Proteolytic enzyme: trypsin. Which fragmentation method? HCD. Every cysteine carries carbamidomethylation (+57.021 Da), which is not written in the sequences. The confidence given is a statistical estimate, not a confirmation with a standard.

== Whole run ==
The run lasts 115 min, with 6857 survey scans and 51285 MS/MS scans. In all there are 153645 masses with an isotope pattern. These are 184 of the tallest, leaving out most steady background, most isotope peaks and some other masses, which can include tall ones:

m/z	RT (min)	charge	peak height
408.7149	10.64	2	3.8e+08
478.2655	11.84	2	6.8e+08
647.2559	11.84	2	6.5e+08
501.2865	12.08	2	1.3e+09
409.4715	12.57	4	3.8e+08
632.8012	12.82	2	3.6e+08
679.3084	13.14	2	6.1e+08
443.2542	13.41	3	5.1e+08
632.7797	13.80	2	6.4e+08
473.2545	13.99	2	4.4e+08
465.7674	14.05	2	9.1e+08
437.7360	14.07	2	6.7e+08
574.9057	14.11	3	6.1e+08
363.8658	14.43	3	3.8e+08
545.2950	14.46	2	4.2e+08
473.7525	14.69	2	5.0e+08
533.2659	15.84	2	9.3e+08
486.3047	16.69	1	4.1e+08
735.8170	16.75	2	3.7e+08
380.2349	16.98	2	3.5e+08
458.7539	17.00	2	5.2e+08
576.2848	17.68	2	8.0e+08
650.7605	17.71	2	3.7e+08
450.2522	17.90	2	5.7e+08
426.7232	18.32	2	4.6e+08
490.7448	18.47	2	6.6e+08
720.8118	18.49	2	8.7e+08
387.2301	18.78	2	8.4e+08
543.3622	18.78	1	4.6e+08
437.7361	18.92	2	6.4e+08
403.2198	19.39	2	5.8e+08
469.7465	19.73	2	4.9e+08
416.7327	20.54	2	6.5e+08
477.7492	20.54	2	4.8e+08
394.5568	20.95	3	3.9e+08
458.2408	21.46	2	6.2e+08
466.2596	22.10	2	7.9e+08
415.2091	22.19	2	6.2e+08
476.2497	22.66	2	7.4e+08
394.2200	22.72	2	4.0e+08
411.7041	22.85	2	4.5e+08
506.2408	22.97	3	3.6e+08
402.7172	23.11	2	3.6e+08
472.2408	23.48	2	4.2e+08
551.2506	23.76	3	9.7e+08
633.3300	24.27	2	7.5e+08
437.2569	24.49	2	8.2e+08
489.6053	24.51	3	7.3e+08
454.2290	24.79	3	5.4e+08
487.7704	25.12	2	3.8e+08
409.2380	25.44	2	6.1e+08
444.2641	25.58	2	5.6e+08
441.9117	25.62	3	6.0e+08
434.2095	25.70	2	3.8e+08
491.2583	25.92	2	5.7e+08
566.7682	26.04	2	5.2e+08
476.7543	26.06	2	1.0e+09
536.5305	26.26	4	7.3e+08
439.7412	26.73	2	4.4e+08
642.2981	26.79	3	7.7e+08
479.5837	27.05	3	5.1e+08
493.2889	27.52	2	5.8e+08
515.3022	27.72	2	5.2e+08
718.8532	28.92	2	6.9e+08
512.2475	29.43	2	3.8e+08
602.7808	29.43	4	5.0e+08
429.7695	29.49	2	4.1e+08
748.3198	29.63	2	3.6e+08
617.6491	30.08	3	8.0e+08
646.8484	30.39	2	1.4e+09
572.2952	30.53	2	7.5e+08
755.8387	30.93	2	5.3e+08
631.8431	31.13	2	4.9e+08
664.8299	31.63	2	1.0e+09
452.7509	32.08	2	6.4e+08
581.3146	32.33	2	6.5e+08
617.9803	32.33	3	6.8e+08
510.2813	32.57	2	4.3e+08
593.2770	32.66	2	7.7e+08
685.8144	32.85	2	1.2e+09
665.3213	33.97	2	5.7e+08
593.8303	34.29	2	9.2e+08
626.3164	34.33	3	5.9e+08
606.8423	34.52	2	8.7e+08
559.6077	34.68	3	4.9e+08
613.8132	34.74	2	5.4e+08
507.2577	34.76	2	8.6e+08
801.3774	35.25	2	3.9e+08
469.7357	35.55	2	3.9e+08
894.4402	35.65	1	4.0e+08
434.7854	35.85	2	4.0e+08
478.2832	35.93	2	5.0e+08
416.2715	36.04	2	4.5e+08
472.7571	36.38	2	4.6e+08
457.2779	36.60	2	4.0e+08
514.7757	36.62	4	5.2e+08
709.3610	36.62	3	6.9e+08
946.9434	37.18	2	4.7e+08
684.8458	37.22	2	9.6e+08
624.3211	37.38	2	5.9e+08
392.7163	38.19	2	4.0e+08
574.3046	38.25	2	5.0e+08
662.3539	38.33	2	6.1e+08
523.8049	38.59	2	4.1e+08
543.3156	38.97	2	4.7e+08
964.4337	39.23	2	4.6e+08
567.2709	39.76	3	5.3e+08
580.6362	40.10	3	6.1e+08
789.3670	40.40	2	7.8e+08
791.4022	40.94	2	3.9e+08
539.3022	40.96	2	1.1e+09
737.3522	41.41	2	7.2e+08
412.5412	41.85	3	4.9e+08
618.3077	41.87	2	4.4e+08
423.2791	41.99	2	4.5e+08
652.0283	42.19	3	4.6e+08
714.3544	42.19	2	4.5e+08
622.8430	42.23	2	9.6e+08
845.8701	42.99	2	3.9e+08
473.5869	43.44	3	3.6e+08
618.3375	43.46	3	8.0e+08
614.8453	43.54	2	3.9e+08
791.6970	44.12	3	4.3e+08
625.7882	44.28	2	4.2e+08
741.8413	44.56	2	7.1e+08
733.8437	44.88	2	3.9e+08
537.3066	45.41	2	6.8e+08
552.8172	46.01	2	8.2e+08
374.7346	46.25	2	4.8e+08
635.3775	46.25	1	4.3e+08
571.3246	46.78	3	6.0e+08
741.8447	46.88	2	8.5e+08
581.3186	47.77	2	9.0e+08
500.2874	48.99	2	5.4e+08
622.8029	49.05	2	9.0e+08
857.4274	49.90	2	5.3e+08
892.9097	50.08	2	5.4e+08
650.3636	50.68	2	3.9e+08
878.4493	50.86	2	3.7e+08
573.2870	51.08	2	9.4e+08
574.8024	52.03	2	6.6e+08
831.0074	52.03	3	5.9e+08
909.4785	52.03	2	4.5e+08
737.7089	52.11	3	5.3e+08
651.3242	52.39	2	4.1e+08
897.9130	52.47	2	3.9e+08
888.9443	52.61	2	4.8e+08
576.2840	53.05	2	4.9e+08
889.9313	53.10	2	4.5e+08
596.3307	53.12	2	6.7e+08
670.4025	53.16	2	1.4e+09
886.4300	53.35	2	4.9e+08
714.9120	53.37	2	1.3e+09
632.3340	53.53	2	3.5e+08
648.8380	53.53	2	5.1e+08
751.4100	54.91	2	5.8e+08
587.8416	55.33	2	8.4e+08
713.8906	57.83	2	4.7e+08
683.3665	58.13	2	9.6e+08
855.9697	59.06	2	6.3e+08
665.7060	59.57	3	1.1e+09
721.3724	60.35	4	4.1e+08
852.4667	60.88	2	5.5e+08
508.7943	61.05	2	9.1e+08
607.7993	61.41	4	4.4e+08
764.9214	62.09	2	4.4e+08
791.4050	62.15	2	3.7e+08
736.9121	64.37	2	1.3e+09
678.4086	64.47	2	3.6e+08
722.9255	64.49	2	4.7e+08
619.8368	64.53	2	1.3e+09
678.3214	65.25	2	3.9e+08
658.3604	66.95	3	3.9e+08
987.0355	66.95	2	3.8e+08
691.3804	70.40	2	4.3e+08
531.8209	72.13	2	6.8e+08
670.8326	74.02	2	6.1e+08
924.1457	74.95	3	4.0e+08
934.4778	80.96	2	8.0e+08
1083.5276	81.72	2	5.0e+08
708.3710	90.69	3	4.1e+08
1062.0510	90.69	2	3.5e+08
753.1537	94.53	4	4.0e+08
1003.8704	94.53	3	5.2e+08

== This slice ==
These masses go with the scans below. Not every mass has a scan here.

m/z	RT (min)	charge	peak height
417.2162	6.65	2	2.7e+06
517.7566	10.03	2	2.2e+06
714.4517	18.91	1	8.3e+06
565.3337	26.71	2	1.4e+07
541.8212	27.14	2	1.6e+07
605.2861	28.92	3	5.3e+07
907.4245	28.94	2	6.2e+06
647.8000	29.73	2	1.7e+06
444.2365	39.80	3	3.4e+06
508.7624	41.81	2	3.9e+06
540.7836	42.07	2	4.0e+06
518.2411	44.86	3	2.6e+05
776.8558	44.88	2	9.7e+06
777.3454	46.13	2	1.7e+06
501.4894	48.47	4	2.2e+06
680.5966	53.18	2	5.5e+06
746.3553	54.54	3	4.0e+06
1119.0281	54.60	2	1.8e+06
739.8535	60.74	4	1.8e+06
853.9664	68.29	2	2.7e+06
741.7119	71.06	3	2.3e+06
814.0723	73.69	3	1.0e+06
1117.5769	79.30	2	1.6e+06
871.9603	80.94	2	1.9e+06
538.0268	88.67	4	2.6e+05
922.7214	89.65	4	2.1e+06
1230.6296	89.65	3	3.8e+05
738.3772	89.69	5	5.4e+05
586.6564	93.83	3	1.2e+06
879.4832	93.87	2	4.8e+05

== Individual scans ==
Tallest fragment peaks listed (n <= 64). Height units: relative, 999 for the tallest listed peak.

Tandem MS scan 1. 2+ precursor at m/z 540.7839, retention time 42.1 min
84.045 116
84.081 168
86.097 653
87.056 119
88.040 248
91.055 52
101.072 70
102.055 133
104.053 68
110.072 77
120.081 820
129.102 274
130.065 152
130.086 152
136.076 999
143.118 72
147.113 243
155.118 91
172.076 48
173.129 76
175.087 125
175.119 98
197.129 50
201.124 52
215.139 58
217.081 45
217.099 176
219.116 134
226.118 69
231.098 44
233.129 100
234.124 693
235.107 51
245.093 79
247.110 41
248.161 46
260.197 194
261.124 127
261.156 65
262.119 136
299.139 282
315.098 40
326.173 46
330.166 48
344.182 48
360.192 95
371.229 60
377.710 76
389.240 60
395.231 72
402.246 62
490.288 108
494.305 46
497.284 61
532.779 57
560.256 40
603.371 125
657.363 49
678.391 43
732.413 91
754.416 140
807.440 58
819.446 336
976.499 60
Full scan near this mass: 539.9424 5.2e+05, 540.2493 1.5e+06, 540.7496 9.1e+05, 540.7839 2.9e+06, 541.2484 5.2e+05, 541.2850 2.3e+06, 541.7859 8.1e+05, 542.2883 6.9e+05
Marked peaks: 147.113 y1, 260.197 y2, 389.240 y3, 490.288 y4, 603.371 y5, 732.413 y6, 819.446 y7, 262.119 b2, 129.102 y1-H2O, 130.086 y1-NH3, 371.229 y3-H2O, 245.093 b2-NH3, 87.056 a1, 234.124 a2, 197.129 internal LT-H2O, 215.139 internal LT, 217.081 internal SE, 217.099 internal FS-H2O, 231.098 internal TE, 235.107 internal FS, 326.173 internal ELT-H2O, 330.166 internal SEL, 344.182 internal ELT, 84.045 immonium E-H2O, 84.081 immonium K-NH3, 86.097 immonium L/I, 102.055 immonium E, 120.081 immonium F
Ranked matches:
* NFSELTELK | 99%

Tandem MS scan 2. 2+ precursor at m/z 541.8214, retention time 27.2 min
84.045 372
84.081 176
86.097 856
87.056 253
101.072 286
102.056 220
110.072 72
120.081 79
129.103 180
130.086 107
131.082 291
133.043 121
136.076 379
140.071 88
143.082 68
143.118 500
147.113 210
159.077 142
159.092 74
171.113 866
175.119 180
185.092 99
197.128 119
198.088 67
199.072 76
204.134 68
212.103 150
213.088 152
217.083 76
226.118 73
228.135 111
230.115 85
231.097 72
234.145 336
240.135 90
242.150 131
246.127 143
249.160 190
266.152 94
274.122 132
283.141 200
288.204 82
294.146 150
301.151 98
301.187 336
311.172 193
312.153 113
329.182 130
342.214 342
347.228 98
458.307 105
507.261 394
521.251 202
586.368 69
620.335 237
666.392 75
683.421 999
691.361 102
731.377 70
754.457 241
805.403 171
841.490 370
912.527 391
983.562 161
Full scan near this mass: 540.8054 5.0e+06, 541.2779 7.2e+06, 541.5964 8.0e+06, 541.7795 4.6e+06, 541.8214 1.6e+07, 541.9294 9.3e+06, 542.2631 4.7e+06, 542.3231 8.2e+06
Marked peaks: 175.119 y1, 288.204 y2, 458.307 y4, 586.368 y5, 683.421 y6, 342.214 y6(2+), 754.457 y7, 841.490 y8, 912.527 y9, 983.562 y10, 171.113 b2, 242.150 b3, 329.182 b4, 666.392 y6-NH3, 311.172 b4-H2O, 143.118 a2, 301.187 a4, 131.082 internal AS-CO, 143.082 internal AA, 159.077 internal AS, 212.103 internal AAS-H2O, 226.118 internal PQ, 230.115 internal AAS, 283.141 internal PQG, 301.151 internal AASA, 84.045 immonium Q-NH3, 86.097 immonium L/I, 101.072 immonium Q
Ranked matches:
* VAASAPQGILR | 99%

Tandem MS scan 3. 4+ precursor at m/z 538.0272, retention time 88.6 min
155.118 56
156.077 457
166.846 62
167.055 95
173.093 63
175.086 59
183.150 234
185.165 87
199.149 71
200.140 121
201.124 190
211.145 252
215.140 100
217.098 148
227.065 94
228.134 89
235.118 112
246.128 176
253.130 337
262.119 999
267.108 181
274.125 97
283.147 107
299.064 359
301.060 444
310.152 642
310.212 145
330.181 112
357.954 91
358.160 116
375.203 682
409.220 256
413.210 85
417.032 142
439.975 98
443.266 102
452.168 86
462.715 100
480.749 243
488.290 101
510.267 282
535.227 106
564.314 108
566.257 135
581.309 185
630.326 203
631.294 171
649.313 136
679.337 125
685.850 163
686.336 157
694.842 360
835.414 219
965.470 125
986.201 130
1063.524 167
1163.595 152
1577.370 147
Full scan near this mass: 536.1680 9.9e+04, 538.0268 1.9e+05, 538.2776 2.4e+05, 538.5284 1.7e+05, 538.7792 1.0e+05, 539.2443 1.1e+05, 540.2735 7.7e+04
Marked peaks: 156.077 y1, 253.130 y2, 310.152 y3, 409.220 y4, 510.267 y5, 581.309 y6, 480.749 y9(2+), 630.326 y12(2+), 694.842 y13(2+), 262.119 b2, 375.203 b3, 488.290 b4, 235.118 y2-H2O, 631.294 b5-NH3, 173.093 internal AT, 200.140 internal NI-CO, 201.124 internal TV, 228.134 internal NI, 246.128 internal IC-CO, 267.108 internal HE, 274.125 internal IC, 358.160 internal LED
Ranked matches:
* FNIICLEDLAHEIATVGPH | 99%

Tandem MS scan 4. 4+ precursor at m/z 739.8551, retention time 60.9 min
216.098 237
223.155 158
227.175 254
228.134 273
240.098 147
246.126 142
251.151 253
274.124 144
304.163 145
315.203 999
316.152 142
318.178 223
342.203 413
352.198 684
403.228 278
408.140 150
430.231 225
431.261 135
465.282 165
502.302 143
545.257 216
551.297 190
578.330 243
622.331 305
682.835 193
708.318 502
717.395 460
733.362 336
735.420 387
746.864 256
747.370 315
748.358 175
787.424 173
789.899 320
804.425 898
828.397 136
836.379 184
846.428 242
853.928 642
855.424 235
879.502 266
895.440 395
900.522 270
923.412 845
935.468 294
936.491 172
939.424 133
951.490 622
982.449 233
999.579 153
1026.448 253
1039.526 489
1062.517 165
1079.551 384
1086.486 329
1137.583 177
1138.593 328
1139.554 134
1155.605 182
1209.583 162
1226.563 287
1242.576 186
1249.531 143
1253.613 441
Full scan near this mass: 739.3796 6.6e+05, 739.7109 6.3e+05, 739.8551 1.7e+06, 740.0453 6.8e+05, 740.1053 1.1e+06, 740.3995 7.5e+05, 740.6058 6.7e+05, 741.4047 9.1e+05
Marked peaks: none
Ranked matches: unidentified
Some peaks fit a peptide that may have been co-isolated: ILDVCSTIFLNGK, 2+, precursor 740.40. Ions: 227.175 b2, 318.178 y3, 342.203 b3, 431.261 y4, 578.330 y5, 1039.526 y9, 1138.593 y10, 1253.613 y11

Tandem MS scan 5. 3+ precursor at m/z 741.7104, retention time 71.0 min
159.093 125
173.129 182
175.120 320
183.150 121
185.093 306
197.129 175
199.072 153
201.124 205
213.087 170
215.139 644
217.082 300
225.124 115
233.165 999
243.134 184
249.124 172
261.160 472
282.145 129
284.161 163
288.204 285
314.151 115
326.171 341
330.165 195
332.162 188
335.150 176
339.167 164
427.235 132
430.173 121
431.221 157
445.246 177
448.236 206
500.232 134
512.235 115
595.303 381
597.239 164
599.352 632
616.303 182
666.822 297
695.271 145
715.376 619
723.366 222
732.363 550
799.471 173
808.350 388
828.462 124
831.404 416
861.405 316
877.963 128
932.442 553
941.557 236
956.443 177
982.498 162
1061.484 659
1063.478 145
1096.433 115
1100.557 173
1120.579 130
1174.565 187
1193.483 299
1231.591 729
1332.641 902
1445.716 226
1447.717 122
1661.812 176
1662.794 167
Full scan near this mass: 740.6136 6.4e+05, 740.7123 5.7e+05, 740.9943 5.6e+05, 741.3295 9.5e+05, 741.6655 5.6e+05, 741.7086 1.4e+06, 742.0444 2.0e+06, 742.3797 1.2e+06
Marked peaks: 175.120 y1, 335.150 y2, 448.236 y3, 595.303 y4, 732.363 y5, 861.405 y6, 932.442 y7, 1061.484 y8, 1174.565 y9, 1231.591 y10, 616.303 y10(2+), 1332.641 y11, 666.822 y11(2+), 1445.716 y12, 723.366 y12(2+), 1661.812 y14, 831.404 y14(2+), 261.160 b2, 445.246 b4-H2O, 233.165 a2, 173.129 internal TV-CO, 197.129 internal IT-H2O, 199.072 internal SE-H2O, 201.124 internal TV, 215.139 internal IT, 217.082 internal SE, 225.124 internal EI-H2O, 243.134 internal EI, 249.124 internal FT, 330.165 internal SEI
Ranked matches:
* IFTTVSEITGLEAEHFLCR | 99%

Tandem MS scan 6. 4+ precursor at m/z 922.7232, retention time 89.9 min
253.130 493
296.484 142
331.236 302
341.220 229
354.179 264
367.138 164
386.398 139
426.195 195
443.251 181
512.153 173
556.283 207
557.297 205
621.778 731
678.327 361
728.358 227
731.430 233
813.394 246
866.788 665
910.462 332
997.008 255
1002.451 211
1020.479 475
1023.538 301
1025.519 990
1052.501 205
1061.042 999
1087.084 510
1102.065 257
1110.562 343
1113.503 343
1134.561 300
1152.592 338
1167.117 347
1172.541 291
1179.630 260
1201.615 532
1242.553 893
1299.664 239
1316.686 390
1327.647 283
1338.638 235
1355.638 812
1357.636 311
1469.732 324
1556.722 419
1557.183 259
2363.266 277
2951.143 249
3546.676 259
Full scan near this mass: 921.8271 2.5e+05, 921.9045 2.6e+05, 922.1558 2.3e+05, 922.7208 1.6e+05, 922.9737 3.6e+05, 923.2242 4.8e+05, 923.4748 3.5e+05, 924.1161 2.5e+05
Marked peaks: 331.236 y3, 1179.630 y10, 1316.686 y11, 997.008 y17(2+), 1025.519 y18(2+), 1061.042 y19(2+), 1110.562 y20(2+), 1167.117 y21(2+), 1242.553 b11, 621.778 b11(2+), 1355.638 b12, 678.327 b12(2+), 1299.664 y11-NH3, 1052.501 y19-NH3(2+), 1102.065 y20-NH3(2+), 1338.638 b12-NH3, 1327.647 a12, 341.220 internal LLN, 443.251 internal TDLL
Ranked matches:
* ELDEEGLRNDAILVAGSFNSQLHETDLLNYLAK | 90%

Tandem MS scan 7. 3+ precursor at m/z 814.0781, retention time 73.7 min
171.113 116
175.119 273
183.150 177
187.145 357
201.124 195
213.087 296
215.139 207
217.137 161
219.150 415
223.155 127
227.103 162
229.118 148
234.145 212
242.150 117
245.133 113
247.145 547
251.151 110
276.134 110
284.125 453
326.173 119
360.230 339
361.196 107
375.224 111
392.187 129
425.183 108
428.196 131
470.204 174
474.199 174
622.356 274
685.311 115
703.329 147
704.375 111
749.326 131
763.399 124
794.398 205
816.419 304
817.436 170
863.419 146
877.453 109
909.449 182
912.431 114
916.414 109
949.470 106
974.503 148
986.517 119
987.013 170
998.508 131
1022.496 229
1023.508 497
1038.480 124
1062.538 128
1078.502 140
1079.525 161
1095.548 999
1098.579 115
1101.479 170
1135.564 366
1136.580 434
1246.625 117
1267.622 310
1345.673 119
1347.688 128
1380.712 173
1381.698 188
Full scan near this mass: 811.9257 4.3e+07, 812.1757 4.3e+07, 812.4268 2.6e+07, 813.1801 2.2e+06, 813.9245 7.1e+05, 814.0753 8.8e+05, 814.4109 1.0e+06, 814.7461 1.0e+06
Marked peaks: 234.145 y2, 622.356 y5, 794.398 y7, 1095.548 y10, 284.125 b3, 470.204 b4, 1345.673 b12, 1078.502 b10-NH3, 474.199 internal PGFGD
Ranked matches:
* GPEWNANNLVHLPGFGDFQISK | 90%

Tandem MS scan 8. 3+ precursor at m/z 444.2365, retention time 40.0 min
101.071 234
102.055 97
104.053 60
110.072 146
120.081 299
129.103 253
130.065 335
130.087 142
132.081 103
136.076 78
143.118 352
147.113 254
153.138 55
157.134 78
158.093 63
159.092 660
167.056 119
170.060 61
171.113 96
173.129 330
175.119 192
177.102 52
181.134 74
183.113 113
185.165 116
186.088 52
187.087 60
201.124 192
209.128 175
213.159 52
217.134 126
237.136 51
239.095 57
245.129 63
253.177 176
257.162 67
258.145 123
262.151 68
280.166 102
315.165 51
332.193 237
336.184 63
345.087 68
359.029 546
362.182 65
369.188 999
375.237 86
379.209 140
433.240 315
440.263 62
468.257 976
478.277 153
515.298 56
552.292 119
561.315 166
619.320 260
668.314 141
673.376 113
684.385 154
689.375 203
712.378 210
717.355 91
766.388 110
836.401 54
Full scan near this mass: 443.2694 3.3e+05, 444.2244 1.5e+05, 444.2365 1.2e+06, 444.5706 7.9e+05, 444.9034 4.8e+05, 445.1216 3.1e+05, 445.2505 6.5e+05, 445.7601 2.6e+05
Marked peaks: 147.113 y1, 332.193 y3, 433.240 y4, 619.320 y5, 766.388 y6, 369.188 b3, 468.257 b4, 712.378 b6, 129.103 y1-H2O, 130.087 y1-NH3, 257.162 y2-H2O, 258.145 y2-NH3, 315.165 y3-NH3, 237.136 b2-NH3, 440.263 a4, 684.385 a6, 158.093 internal GQ-CO, 186.088 internal GQ, 217.134 internal PF-CO, 245.129 internal PF, 101.071 immonium Q, 120.081 immonium F, 159.092 immonium W
Ranked matches:
* RPDVPFWTGQK | 99%

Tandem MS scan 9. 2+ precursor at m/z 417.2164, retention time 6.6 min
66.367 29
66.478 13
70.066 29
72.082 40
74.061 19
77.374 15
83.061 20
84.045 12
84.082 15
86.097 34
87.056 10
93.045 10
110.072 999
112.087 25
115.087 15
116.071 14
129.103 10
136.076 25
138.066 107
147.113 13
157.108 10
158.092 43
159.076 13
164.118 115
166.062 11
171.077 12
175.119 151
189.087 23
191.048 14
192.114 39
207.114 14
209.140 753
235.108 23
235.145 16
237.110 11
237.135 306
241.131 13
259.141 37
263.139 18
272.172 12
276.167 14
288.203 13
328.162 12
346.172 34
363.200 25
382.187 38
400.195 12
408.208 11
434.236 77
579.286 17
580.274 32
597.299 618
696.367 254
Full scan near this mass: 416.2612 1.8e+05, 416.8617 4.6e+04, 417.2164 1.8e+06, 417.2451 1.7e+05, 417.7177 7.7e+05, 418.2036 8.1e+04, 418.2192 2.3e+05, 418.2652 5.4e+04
Marked peaks: 175.119 y1, 276.167 y2, 363.200 y3, 434.236 y4, 597.299 y5, 696.367 y6, 237.135 b2, 400.195 b3, 157.108 y1-H2O, 158.092 y1-NH3, 259.141 y2-NH3, 346.172 y3-NH3, 579.286 y5-H2O, 580.274 y5-NH3, 382.187 b3-H2O, 209.140 a2, 408.208 precursor-H2O(2+), 159.076 internal AS, 171.077 internal ST-H2O, 189.087 internal ST, 207.114 internal YA-CO, 235.108 internal YA, 235.145 internal VY-CO, 263.139 internal VY, 72.082 immonium V, 74.061 immonium T, 110.072 immonium H, 112.087 immonium R-NH3, 136.076 immonium Y
Ranked matches:
* HVYASTR | 99%

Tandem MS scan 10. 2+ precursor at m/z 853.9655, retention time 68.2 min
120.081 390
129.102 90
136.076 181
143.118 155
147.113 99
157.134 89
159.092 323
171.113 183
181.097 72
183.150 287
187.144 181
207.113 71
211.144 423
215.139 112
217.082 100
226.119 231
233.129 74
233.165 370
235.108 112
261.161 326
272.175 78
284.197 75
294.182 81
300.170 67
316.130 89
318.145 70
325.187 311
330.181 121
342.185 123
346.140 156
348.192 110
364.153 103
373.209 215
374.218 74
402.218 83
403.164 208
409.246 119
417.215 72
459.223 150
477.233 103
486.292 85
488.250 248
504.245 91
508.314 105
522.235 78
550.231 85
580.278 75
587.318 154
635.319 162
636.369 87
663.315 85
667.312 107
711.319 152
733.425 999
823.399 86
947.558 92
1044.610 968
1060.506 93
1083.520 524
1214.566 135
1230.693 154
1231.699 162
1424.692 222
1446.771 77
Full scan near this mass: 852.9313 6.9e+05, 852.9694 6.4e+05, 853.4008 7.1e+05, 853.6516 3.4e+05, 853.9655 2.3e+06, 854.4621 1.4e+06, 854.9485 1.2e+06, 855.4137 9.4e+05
Marked peaks: 147.113 y1, 409.246 y3, 508.314 y4, 636.369 y5, 733.425 y6, 947.558 y8, 1044.610 y9, 1230.693 y10, 1446.771 y12, 261.161 b2, 348.192 b3, 477.233 b4, 663.315 b5, 129.102 y1-H2O, 330.181 b3-H2O, 459.223 b4-H2O, 233.165 a2, 635.319 a5, 183.150 internal IP-CO, 187.144 internal TI-CO, 207.113 internal FS-CO, 211.144 internal IP, 215.139 internal TI, 217.082 internal SE, 226.119 internal PQ, 235.108 internal FS, 316.130 internal EW, 325.187 internal PQV, 346.140 internal FSE-H2O, 364.153 internal FSE, 403.164 internal SEW, 488.250 internal PQVY, 550.231 internal FSEW, 587.318 internal PQVYV, 120.081 immonium F, 136.076 immonium Y, 159.092 immonium W, 1231.699 y10 iso1
Ranked matches:
* IFSEWPTIPQVYVK | 99%
Further peaks fit a co-eluting peptide: AVIPLMPYGVYMPEK, 2+, precursor 854.45. Ions: 171.113 b2, 284.197 b3, 373.209 y3, 667.312 y5, 823.399 y7, 1083.520 y9, 1214.566 y10, 1424.692 y12

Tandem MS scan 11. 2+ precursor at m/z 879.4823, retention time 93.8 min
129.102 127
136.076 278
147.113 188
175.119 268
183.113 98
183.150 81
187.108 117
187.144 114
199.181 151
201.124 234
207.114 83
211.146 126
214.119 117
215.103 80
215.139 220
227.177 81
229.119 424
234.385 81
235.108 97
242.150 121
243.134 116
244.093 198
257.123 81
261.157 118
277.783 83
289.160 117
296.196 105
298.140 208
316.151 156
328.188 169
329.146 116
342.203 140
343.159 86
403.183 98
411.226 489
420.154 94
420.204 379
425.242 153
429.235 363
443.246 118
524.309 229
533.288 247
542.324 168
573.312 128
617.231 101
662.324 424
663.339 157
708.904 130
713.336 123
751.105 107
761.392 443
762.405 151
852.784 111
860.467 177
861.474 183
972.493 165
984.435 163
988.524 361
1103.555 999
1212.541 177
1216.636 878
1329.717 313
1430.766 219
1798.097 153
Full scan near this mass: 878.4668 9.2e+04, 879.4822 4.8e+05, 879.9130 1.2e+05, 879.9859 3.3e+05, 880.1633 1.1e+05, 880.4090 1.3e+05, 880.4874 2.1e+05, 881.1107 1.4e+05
Marked peaks: 175.119 y1, 289.160 y2, 420.204 y3, 533.288 y4, 662.324 y5, 761.392 y6, 860.467 y7, 988.524 y8, 1103.555 y9, 1216.636 y10, 1329.717 y11, 1430.766 y12, 229.119 b2, 328.188 b3, 429.235 b4, 542.324 b5, 403.183 y3-NH3, 411.226 b4-H2O, 524.309 b5-H2O, 201.124 a2, 187.108 internal DV-CO, 187.144 internal TL-CO, 199.181 internal LL-CO, 215.103 internal DV, 215.139 internal TL, 227.177 internal LL, 243.134 internal EI, 244.093 internal DQ, 298.140 internal DVT-H2O, 316.151 internal DVT, 342.203 internal LLD, 343.159 internal DQV, 861.474 y7 iso1
Ranked matches:
* IDVTLLDQVVEIMNR | 99%

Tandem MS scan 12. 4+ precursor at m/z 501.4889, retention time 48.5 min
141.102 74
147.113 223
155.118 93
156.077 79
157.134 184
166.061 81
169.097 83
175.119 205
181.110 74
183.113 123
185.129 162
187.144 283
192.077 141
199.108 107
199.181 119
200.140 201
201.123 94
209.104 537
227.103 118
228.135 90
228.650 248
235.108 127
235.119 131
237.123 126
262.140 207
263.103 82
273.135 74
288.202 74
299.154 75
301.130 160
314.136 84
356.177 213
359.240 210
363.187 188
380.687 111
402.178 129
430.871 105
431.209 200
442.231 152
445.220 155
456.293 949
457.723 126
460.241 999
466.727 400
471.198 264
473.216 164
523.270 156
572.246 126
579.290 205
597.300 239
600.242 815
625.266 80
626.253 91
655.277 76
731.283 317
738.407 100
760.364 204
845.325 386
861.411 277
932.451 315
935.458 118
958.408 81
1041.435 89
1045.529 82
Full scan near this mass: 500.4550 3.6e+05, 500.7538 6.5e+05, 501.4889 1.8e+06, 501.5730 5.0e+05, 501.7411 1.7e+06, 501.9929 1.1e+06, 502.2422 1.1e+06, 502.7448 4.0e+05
Marked peaks: 147.113 y1, 262.140 y2, 363.187 y3, 460.241 y4, 597.300 y5, 299.154 y5(2+), 760.364 y6, 380.687 y6(2+), 861.411 y7, 431.209 y7(2+), 932.451 y8, 466.727 y8(2+), 1045.529 y9, 523.270 y9(2+), 209.104 b2, 471.198 b4, 600.242 b5, 731.283 b6, 845.325 b7, 958.408 b8, 442.231 y4-H2O, 579.290 y5-H2O, 457.723 y8-H2O(2+), 181.110 a2, 572.246 a5, 157.134 internal LA-CO, 185.129 internal LA, 199.108 internal PT, 200.140 internal NI-CO, 228.135 internal NI, 235.108 internal FD-CO, 235.119 internal HP, 263.103 internal FD, 273.135 internal YH-CO, 301.130 internal YH, 314.136 internal PTD, 402.178 internal TYH, 473.216 internal ATYH
Ranked matches:
* AHFDEMNILATYHPTDK | 99%

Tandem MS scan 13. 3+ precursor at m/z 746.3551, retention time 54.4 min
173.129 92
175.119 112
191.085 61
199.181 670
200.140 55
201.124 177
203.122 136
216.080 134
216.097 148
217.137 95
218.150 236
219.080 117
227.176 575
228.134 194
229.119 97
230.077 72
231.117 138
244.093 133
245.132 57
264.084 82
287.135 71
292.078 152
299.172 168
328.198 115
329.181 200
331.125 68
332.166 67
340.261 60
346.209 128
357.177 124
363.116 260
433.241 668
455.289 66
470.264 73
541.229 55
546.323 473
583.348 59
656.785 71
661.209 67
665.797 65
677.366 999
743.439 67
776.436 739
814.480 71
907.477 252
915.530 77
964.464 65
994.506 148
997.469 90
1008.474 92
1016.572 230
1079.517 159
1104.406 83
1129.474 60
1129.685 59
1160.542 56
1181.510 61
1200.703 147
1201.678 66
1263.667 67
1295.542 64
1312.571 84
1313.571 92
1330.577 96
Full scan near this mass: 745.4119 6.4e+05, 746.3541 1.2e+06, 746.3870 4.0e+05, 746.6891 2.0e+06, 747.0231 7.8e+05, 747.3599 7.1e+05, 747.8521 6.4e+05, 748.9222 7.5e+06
Marked peaks: 218.150 y2, 346.209 y3, 433.241 y4, 546.323 y5, 677.366 y6, 776.436 y7, 907.477 y8, 994.506 y9, 227.176 b2, 340.261 b3, 455.289 b4, 583.348 b5, 1330.577 b12, 200.140 y2-H2O, 201.124 y2-NH3, 328.198 y3-H2O, 329.181 y3-NH3, 1312.571 b12-H2O, 199.181 a2, 191.085 internal SM-CO, 203.122 internal MV-CO, 216.097 internal QS, 217.137 internal ML-CO, 219.080 internal SM, 229.119 internal ID, 230.077 internal DN, 231.117 internal MV, 244.093 internal DQ, 245.132 internal ML, 287.135 internal SQA, 331.125 internal DQS, 332.166 internal MLS, 357.177 internal IDQ, 470.264 internal IIDQ, 1313.571 b12-H2O iso1
Ranked matches:
* LIIDQSDNDDNSMVMLSQAK | 99%
Further peaks fit a co-eluting peptide: CMALTTAVLVGEAR, 2+, precursor 746.39. Ions: 175.119 y1, 292.078 b2, 363.116 b3, 743.439 y7, 814.480 y8, 915.530 y9, 1016.572 y10, 1200.703 y12

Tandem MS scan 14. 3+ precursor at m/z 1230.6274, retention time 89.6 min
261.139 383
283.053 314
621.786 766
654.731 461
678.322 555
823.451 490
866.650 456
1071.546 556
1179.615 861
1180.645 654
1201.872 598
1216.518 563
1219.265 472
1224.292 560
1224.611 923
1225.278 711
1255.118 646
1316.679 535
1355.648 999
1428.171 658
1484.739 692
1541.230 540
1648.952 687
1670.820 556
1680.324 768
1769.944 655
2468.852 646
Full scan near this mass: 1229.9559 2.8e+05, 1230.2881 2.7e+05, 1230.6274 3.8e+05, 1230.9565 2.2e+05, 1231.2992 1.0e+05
Marked peaks: 1179.615 y10, 1316.679 y11, 621.786 b11(2+), 1355.648 b12, 678.322 b12(2+), 1255.118 b23(2+), 1670.820 b30-NH3(2+), 1224.292 precursor-NH3(3+)
Ranked matches:
* ELDEEGLRNDAILVAGSFNSQLHETDLLNYLAK picked at isotope +2 | 60%

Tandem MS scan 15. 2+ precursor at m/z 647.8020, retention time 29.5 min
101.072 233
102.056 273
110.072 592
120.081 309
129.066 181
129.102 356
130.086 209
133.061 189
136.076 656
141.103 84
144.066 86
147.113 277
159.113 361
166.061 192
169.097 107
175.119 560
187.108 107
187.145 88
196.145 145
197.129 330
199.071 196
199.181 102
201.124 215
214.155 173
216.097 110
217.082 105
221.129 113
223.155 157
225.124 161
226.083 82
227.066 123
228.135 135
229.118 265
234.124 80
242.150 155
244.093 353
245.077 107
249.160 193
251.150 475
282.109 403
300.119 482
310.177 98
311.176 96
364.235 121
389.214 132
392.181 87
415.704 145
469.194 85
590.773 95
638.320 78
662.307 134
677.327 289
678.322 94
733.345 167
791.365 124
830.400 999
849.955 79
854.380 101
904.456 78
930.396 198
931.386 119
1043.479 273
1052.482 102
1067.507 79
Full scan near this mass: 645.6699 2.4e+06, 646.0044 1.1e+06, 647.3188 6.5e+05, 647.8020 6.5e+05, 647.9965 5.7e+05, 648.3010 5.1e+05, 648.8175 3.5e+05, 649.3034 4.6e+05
Marked peaks: 175.119 y1, 389.214 y3, 662.307 y6, 733.345 y7, 830.400 y8, 415.704 y8(2+), 217.082 b2, 791.365 b8, 199.071 b2-H2O, 300.119 b3-H2O, 120.081 immonium F
Ranked matches:
* DTTFPATGDVDR | 99%

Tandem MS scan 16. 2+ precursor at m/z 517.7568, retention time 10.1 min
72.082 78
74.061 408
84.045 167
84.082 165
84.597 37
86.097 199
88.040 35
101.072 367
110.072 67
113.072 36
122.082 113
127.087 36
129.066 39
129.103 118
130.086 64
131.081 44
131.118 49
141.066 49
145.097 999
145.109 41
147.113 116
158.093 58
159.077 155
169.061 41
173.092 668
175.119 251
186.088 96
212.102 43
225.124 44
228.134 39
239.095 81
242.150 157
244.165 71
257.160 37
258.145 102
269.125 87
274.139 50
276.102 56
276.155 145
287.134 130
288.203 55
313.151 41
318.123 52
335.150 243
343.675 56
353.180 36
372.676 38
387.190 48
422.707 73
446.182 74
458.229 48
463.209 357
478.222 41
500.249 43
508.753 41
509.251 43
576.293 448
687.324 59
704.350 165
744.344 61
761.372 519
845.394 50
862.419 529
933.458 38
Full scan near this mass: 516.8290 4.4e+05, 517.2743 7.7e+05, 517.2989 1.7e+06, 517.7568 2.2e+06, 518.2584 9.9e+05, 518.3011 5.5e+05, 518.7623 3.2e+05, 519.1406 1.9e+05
Marked peaks: 175.119 y1, 335.150 y2, 463.209 y3, 576.293 y4, 704.350 y5, 761.372 y6, 862.419 y7, 933.458 y8, 173.092 b2, 274.139 b3, 158.093 y1-NH3, 318.123 y2-NH3, 446.182 y3-NH3, 687.324 y5-NH3, 744.344 y6-NH3, 372.676 y6-NH3(2+), 845.394 y7-NH3, 422.707 y7-H2O(2+), 458.229 y8-H2O(2+), 313.151 b4-H2O, 74.061 a1, 145.097 a2, 508.753 precursor-H2O(2+), 131.081 internal TG-CO, 141.066 internal TG-H2O, 159.077 internal TG, 186.088 internal GQ, 242.150 internal QL, 269.125 internal TGQ-H2O, 287.134 internal TGQ, 84.045 immonium Q-NH3, 86.097 immonium L/I, 101.072 immonium Q, 509.251 precursor-H2O(2+) iso1
Ranked matches:
* TATGQLQCR | 99%

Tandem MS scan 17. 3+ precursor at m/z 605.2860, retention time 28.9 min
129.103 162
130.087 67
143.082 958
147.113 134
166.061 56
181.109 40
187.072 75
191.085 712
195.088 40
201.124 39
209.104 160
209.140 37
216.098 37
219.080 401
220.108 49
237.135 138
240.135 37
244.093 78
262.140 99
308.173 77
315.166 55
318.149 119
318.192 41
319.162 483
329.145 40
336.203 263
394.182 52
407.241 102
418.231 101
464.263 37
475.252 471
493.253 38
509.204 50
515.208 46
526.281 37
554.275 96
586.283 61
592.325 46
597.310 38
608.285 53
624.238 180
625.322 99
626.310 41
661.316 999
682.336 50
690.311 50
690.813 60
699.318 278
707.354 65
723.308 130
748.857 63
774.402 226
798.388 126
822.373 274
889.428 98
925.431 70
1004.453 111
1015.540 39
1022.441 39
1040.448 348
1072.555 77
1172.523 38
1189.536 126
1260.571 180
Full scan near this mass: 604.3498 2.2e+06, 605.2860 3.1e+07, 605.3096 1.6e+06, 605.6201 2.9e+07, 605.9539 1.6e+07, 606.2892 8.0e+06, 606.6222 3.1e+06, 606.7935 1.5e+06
Marked peaks: 147.113 y1, 262.140 y2, 319.162 y3, 418.231 y4, 475.252 y5, 661.316 y7, 774.402 y8, 889.428 y9, 1004.453 y10, 1189.536 y12, 1260.571 y13, 699.318 y14(2+), 748.857 y15(2+), 798.388 y16(2+), 219.080 b2, 318.149 b3, 554.275 b5, 682.336 b7, 1040.448 b10, 129.103 y1-H2O, 130.087 y1-NH3, 586.283 y6-H2O, 690.813 y14-NH3(2+), 1022.441 b10-H2O, 191.085 a2, 526.281 a5, 181.109 internal HA-CO, 187.072 internal GE, 209.104 internal HA, 209.140 internal VH-CO, 216.098 internal QD-CO, 237.135 internal VH, 244.093 internal QD, 308.173 internal VHA, 329.145 internal GVGD, 336.203 internal VVH, 394.182 internal HAGQ, 407.241 internal VVHA
Ranked matches:
* SMVVHAGQDDLGEGVGDK | 99%

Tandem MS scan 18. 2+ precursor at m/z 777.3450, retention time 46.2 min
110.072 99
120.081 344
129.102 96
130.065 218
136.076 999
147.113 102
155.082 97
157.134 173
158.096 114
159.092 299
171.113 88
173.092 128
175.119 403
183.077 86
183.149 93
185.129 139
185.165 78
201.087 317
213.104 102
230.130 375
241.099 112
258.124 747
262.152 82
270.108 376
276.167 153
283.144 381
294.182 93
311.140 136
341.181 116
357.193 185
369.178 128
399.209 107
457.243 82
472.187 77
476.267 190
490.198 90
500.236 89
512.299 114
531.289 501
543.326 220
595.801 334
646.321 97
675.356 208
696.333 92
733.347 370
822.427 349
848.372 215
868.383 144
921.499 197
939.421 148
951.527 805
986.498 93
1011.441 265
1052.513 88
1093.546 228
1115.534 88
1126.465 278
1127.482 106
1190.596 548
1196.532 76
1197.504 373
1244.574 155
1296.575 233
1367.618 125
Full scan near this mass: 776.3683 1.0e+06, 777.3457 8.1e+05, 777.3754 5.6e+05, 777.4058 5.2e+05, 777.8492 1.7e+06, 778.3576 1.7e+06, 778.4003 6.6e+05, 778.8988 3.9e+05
Marked peaks: 175.119 y1, 531.289 y5, 646.321 y6, 733.347 y7, 848.372 y8, 1011.441 y9, 1126.465 y10, 1197.504 y11, 1296.575 y12, 1367.618 y13, 258.124 b2, 357.193 b3, 457.243 y4-NH3, 230.130 a2, 136.076 immonium Y, 159.092 immonium W
Ranked matches:
* WAVADYDSN[+0.9840]GALDR | 99%

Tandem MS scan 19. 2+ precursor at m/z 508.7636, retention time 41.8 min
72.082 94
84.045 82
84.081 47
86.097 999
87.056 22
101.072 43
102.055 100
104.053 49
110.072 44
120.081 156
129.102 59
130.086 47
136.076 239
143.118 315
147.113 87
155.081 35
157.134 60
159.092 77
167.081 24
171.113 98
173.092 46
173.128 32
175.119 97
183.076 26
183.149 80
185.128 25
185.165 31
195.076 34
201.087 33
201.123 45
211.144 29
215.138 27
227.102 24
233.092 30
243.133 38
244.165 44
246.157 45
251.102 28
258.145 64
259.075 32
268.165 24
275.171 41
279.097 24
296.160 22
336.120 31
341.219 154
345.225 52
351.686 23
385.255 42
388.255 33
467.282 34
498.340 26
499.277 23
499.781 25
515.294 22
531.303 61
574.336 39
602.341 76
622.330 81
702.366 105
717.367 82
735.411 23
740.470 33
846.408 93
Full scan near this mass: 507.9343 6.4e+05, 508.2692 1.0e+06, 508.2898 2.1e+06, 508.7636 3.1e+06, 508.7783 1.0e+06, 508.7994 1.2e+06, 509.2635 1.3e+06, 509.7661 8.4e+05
Marked peaks: 175.119 y1, 246.157 y2, 345.225 y3, 531.303 y4, 602.341 y5, 717.367 y6, 846.408 y7, 171.113 b2, 143.118 a2, 215.138 internal LE-CO, 243.133 internal LE, 72.082 immonium V, 84.045 immonium E-H2O, 86.097 immonium L/I, 102.055 immonium E, 159.092 immonium W
Ranked matches:
* GLEDAWVAR | 99%

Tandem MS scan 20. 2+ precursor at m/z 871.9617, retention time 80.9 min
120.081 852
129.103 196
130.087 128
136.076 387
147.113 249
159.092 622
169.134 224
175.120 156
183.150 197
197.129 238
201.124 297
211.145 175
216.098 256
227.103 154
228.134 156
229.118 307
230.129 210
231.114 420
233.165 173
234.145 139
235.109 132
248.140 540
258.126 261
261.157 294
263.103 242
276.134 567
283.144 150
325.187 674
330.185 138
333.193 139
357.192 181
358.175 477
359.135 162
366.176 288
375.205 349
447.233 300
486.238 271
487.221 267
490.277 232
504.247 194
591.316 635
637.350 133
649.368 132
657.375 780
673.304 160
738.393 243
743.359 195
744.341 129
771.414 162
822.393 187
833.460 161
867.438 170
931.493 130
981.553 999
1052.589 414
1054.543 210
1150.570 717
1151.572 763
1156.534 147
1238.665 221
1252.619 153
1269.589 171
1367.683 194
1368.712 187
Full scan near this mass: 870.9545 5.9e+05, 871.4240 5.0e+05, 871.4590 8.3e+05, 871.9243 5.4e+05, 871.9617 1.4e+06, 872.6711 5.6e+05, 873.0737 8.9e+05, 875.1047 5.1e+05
Marked peaks: 147.113 y1, 333.193 y2, 447.233 y3, 657.375 y5, 771.414 y6, 981.553 y8, 1052.589 y9, 1238.665 y10, 276.134 b2, 375.205 b3, 504.247 b4, 129.103 y1-H2O, 130.087 y1-NH3, 258.126 b2-H2O, 357.192 b3-H2O, 358.175 b3-NH3, 486.238 b4-H2O, 487.221 b4-NH3, 673.304 b5-NH3, 743.359 b6-H2O, 744.341 b6-NH3, 248.140 a2, 183.150 internal PL-CO, 201.124 internal VE-CO, 211.145 internal PL, 228.134 internal LN, 229.118 internal VE, 325.187 internal PLN, 649.368 internal PLNPLN, 120.081 immonium F, 159.092 immonium W
Ranked matches:
* QFVEWAPLNPLNWK picked at isotope +1 | 99%

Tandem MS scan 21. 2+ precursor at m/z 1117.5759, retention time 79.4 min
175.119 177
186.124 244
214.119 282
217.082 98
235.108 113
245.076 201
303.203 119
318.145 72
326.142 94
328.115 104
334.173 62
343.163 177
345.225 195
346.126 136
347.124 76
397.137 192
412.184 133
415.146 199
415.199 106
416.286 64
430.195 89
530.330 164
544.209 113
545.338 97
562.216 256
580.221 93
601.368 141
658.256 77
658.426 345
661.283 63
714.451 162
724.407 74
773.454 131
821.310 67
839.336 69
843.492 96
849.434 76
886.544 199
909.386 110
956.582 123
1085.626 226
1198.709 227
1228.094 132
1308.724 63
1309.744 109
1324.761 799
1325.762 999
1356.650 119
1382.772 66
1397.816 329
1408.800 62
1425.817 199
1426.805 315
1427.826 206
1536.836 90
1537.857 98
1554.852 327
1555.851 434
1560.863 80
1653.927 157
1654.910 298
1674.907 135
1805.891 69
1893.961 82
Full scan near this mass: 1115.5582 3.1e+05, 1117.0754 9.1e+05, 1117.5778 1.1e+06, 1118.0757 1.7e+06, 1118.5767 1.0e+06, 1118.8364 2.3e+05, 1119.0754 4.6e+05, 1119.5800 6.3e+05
Marked peaks: 175.119 y1, 345.225 y3, 545.338 y5, 658.426 y6, 773.454 y7, 886.544 y8, 1324.761 y12, 1425.817 y13, 1554.852 y14, 1653.927 y15, 245.076 b2, 346.126 b3, 580.221 b5, 909.386 b8, 1536.836 y14-H2O, 328.115 b3-H2O, 415.146 b4-H2O, 562.216 b5-H2O, 661.283 b6-H2O, 217.082 a2, 1325.762 y12 iso1, 1555.851 y14 iso1
Ranked matches:
* DETSFVETPNNILDLSIAVR picked at isotope +1 | 99%

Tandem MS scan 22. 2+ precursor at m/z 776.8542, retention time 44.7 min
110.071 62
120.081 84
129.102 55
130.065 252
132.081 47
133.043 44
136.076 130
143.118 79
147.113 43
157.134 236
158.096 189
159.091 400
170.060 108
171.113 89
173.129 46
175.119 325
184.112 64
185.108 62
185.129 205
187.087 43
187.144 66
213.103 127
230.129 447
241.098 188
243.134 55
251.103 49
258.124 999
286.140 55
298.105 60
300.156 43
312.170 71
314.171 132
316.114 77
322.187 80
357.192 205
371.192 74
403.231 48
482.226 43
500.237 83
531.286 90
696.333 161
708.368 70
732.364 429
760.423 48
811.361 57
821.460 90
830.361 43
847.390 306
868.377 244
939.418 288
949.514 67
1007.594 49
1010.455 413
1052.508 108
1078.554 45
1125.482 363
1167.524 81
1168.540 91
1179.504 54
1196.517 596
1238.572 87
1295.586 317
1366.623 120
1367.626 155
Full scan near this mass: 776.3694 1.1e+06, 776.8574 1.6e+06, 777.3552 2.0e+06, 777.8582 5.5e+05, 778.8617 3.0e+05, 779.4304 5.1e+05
Against scan 18, this peptide measures about 0.98 Da lighter. Recurring here: scan 18's b2, b3, y1 and y5. Moved by the same mass: scan 18's y7 to 732.364, y8 to 847.390, y9 to 1010.455, y10 to 1125.482, y11 to 1196.517.
Marked peaks: 175.119 y1, 403.231 y3, 531.286 y5, 732.364 y7, 847.390 y8, 1010.455 y9, 1125.482 y10, 1196.517 y11, 1295.586 y12, 1366.623 y13, 258.124 b2, 357.192 b3, 830.361 y8-NH3, 230.129 a2, 143.118 internal AV-CO, 171.113 internal AV, 286.140 internal VAD, 300.156 internal ALD, 136.076 immonium Y, 159.091 immonium W, 1367.626 y13 iso1
Ranked matches:
* WAVADYDSNGALDR | 99%
Further peaks fit a co-eluting peptide: ALEADIAGDTSGEFR, 2+, precursor 776.37. Ions: 185.129 b2, 314.171 b3, 322.187 y2, 500.237 b5, 696.333 y6, 811.361 y7, 868.377 y8, 939.418 y9, 1167.524 y11, 1238.572 y12

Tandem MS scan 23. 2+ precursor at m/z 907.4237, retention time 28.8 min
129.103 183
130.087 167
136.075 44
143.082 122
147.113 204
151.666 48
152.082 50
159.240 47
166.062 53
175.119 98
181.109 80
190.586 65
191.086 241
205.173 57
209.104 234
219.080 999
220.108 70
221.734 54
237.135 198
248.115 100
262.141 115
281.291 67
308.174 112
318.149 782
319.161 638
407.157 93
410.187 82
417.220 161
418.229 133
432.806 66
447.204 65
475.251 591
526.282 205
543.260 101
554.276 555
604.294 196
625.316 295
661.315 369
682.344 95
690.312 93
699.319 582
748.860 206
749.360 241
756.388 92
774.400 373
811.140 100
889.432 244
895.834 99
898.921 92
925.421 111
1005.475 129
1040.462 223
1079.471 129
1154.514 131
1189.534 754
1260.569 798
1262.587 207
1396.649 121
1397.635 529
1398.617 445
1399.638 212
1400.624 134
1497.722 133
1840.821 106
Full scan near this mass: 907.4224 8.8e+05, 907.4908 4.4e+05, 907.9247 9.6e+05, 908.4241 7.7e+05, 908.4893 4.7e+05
The same neutral mass as scan 17, in a different charge state and at about the same time. Shared peaks include scan 17's y5, y7, y8, y9, y12, y13, y14(2+) and y15(2+).
Marked peaks: 147.113 y1, 262.141 y2, 319.161 y3, 418.229 y4, 475.251 y5, 604.294 y6, 661.315 y7, 774.400 y8, 889.432 y9, 1189.534 y12, 1260.569 y13, 1397.635 y14, 699.319 y14(2+), 748.860 y15(2+), 219.080 b2, 318.149 b3, 417.220 b4, 554.276 b5, 625.316 b6, 682.344 b7, 925.421 b9, 1040.462 b10, 129.103 y1-H2O, 130.087 y1-NH3, 756.388 y8-H2O, 690.312 y14-H2O(2+), 191.086 a2, 526.282 a5, 898.921 precursor-NH3(2+), 181.109 internal HA-CO, 209.104 internal HA, 237.135 internal VH, 308.174 internal VHA, 749.360 y15(2+) iso1
Ranked matches:
* SMVVHAGQDDLGEGVGDK | 99%

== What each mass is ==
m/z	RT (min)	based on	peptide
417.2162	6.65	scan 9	HVYASTR
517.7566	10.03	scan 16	TATGQLQCR
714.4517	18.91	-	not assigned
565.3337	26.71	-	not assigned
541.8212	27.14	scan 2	VAASAPQGILR
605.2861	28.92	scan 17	SMVVHAGQDDLGEGVGDK
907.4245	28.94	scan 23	SMVVHAGQDDLGEGVGDK
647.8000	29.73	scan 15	DTTFPATGDVDR
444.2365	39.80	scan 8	RPDVPFWTGQK
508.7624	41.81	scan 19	GLEDAWVAR
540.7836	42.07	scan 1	NFSELTELK
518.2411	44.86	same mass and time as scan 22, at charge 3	WAVADYDSNGALDR
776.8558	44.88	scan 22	WAVADYDSNGALDR
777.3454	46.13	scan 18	WAVADYDSN[+0.9840]GALDR
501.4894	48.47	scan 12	AHFDEMNILATYHPTDK
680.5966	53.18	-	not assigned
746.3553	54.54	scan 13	LIIDQSDNDDNSMVMLSQAK
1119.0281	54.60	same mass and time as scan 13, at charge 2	LIIDQSDNDDNSMVMLSQAK
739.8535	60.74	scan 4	not assigned
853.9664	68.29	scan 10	IFSEWPTIPQVYVK
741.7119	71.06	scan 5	IFTTVSEITGLEAEHFLCR
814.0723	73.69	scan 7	GPEWNANNLVHLPGFGDFQISK
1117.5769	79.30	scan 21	DETSFVETPNNILDLSIAVR picked at isotope +1
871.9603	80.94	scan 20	QFVEWAPLNPLNWK picked at isotope +1
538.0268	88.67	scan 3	FNIICLEDLAHEIATVGPH
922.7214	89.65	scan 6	ELDEEGLRNDAILVAGSFNSQLHETDLLNYLAK
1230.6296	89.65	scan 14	ELDEEGLRNDAILVAGSFNSQLHETDLLNYLAK picked at isotope +2 (uncertain)
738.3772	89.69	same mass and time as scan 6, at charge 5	ELDEEGLRNDAILVAGSFNSQLHETDLLNYLAK
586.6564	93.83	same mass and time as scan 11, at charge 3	IDVTLLDQVVEIMNR
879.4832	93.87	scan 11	IDVTLLDQVVEIMNR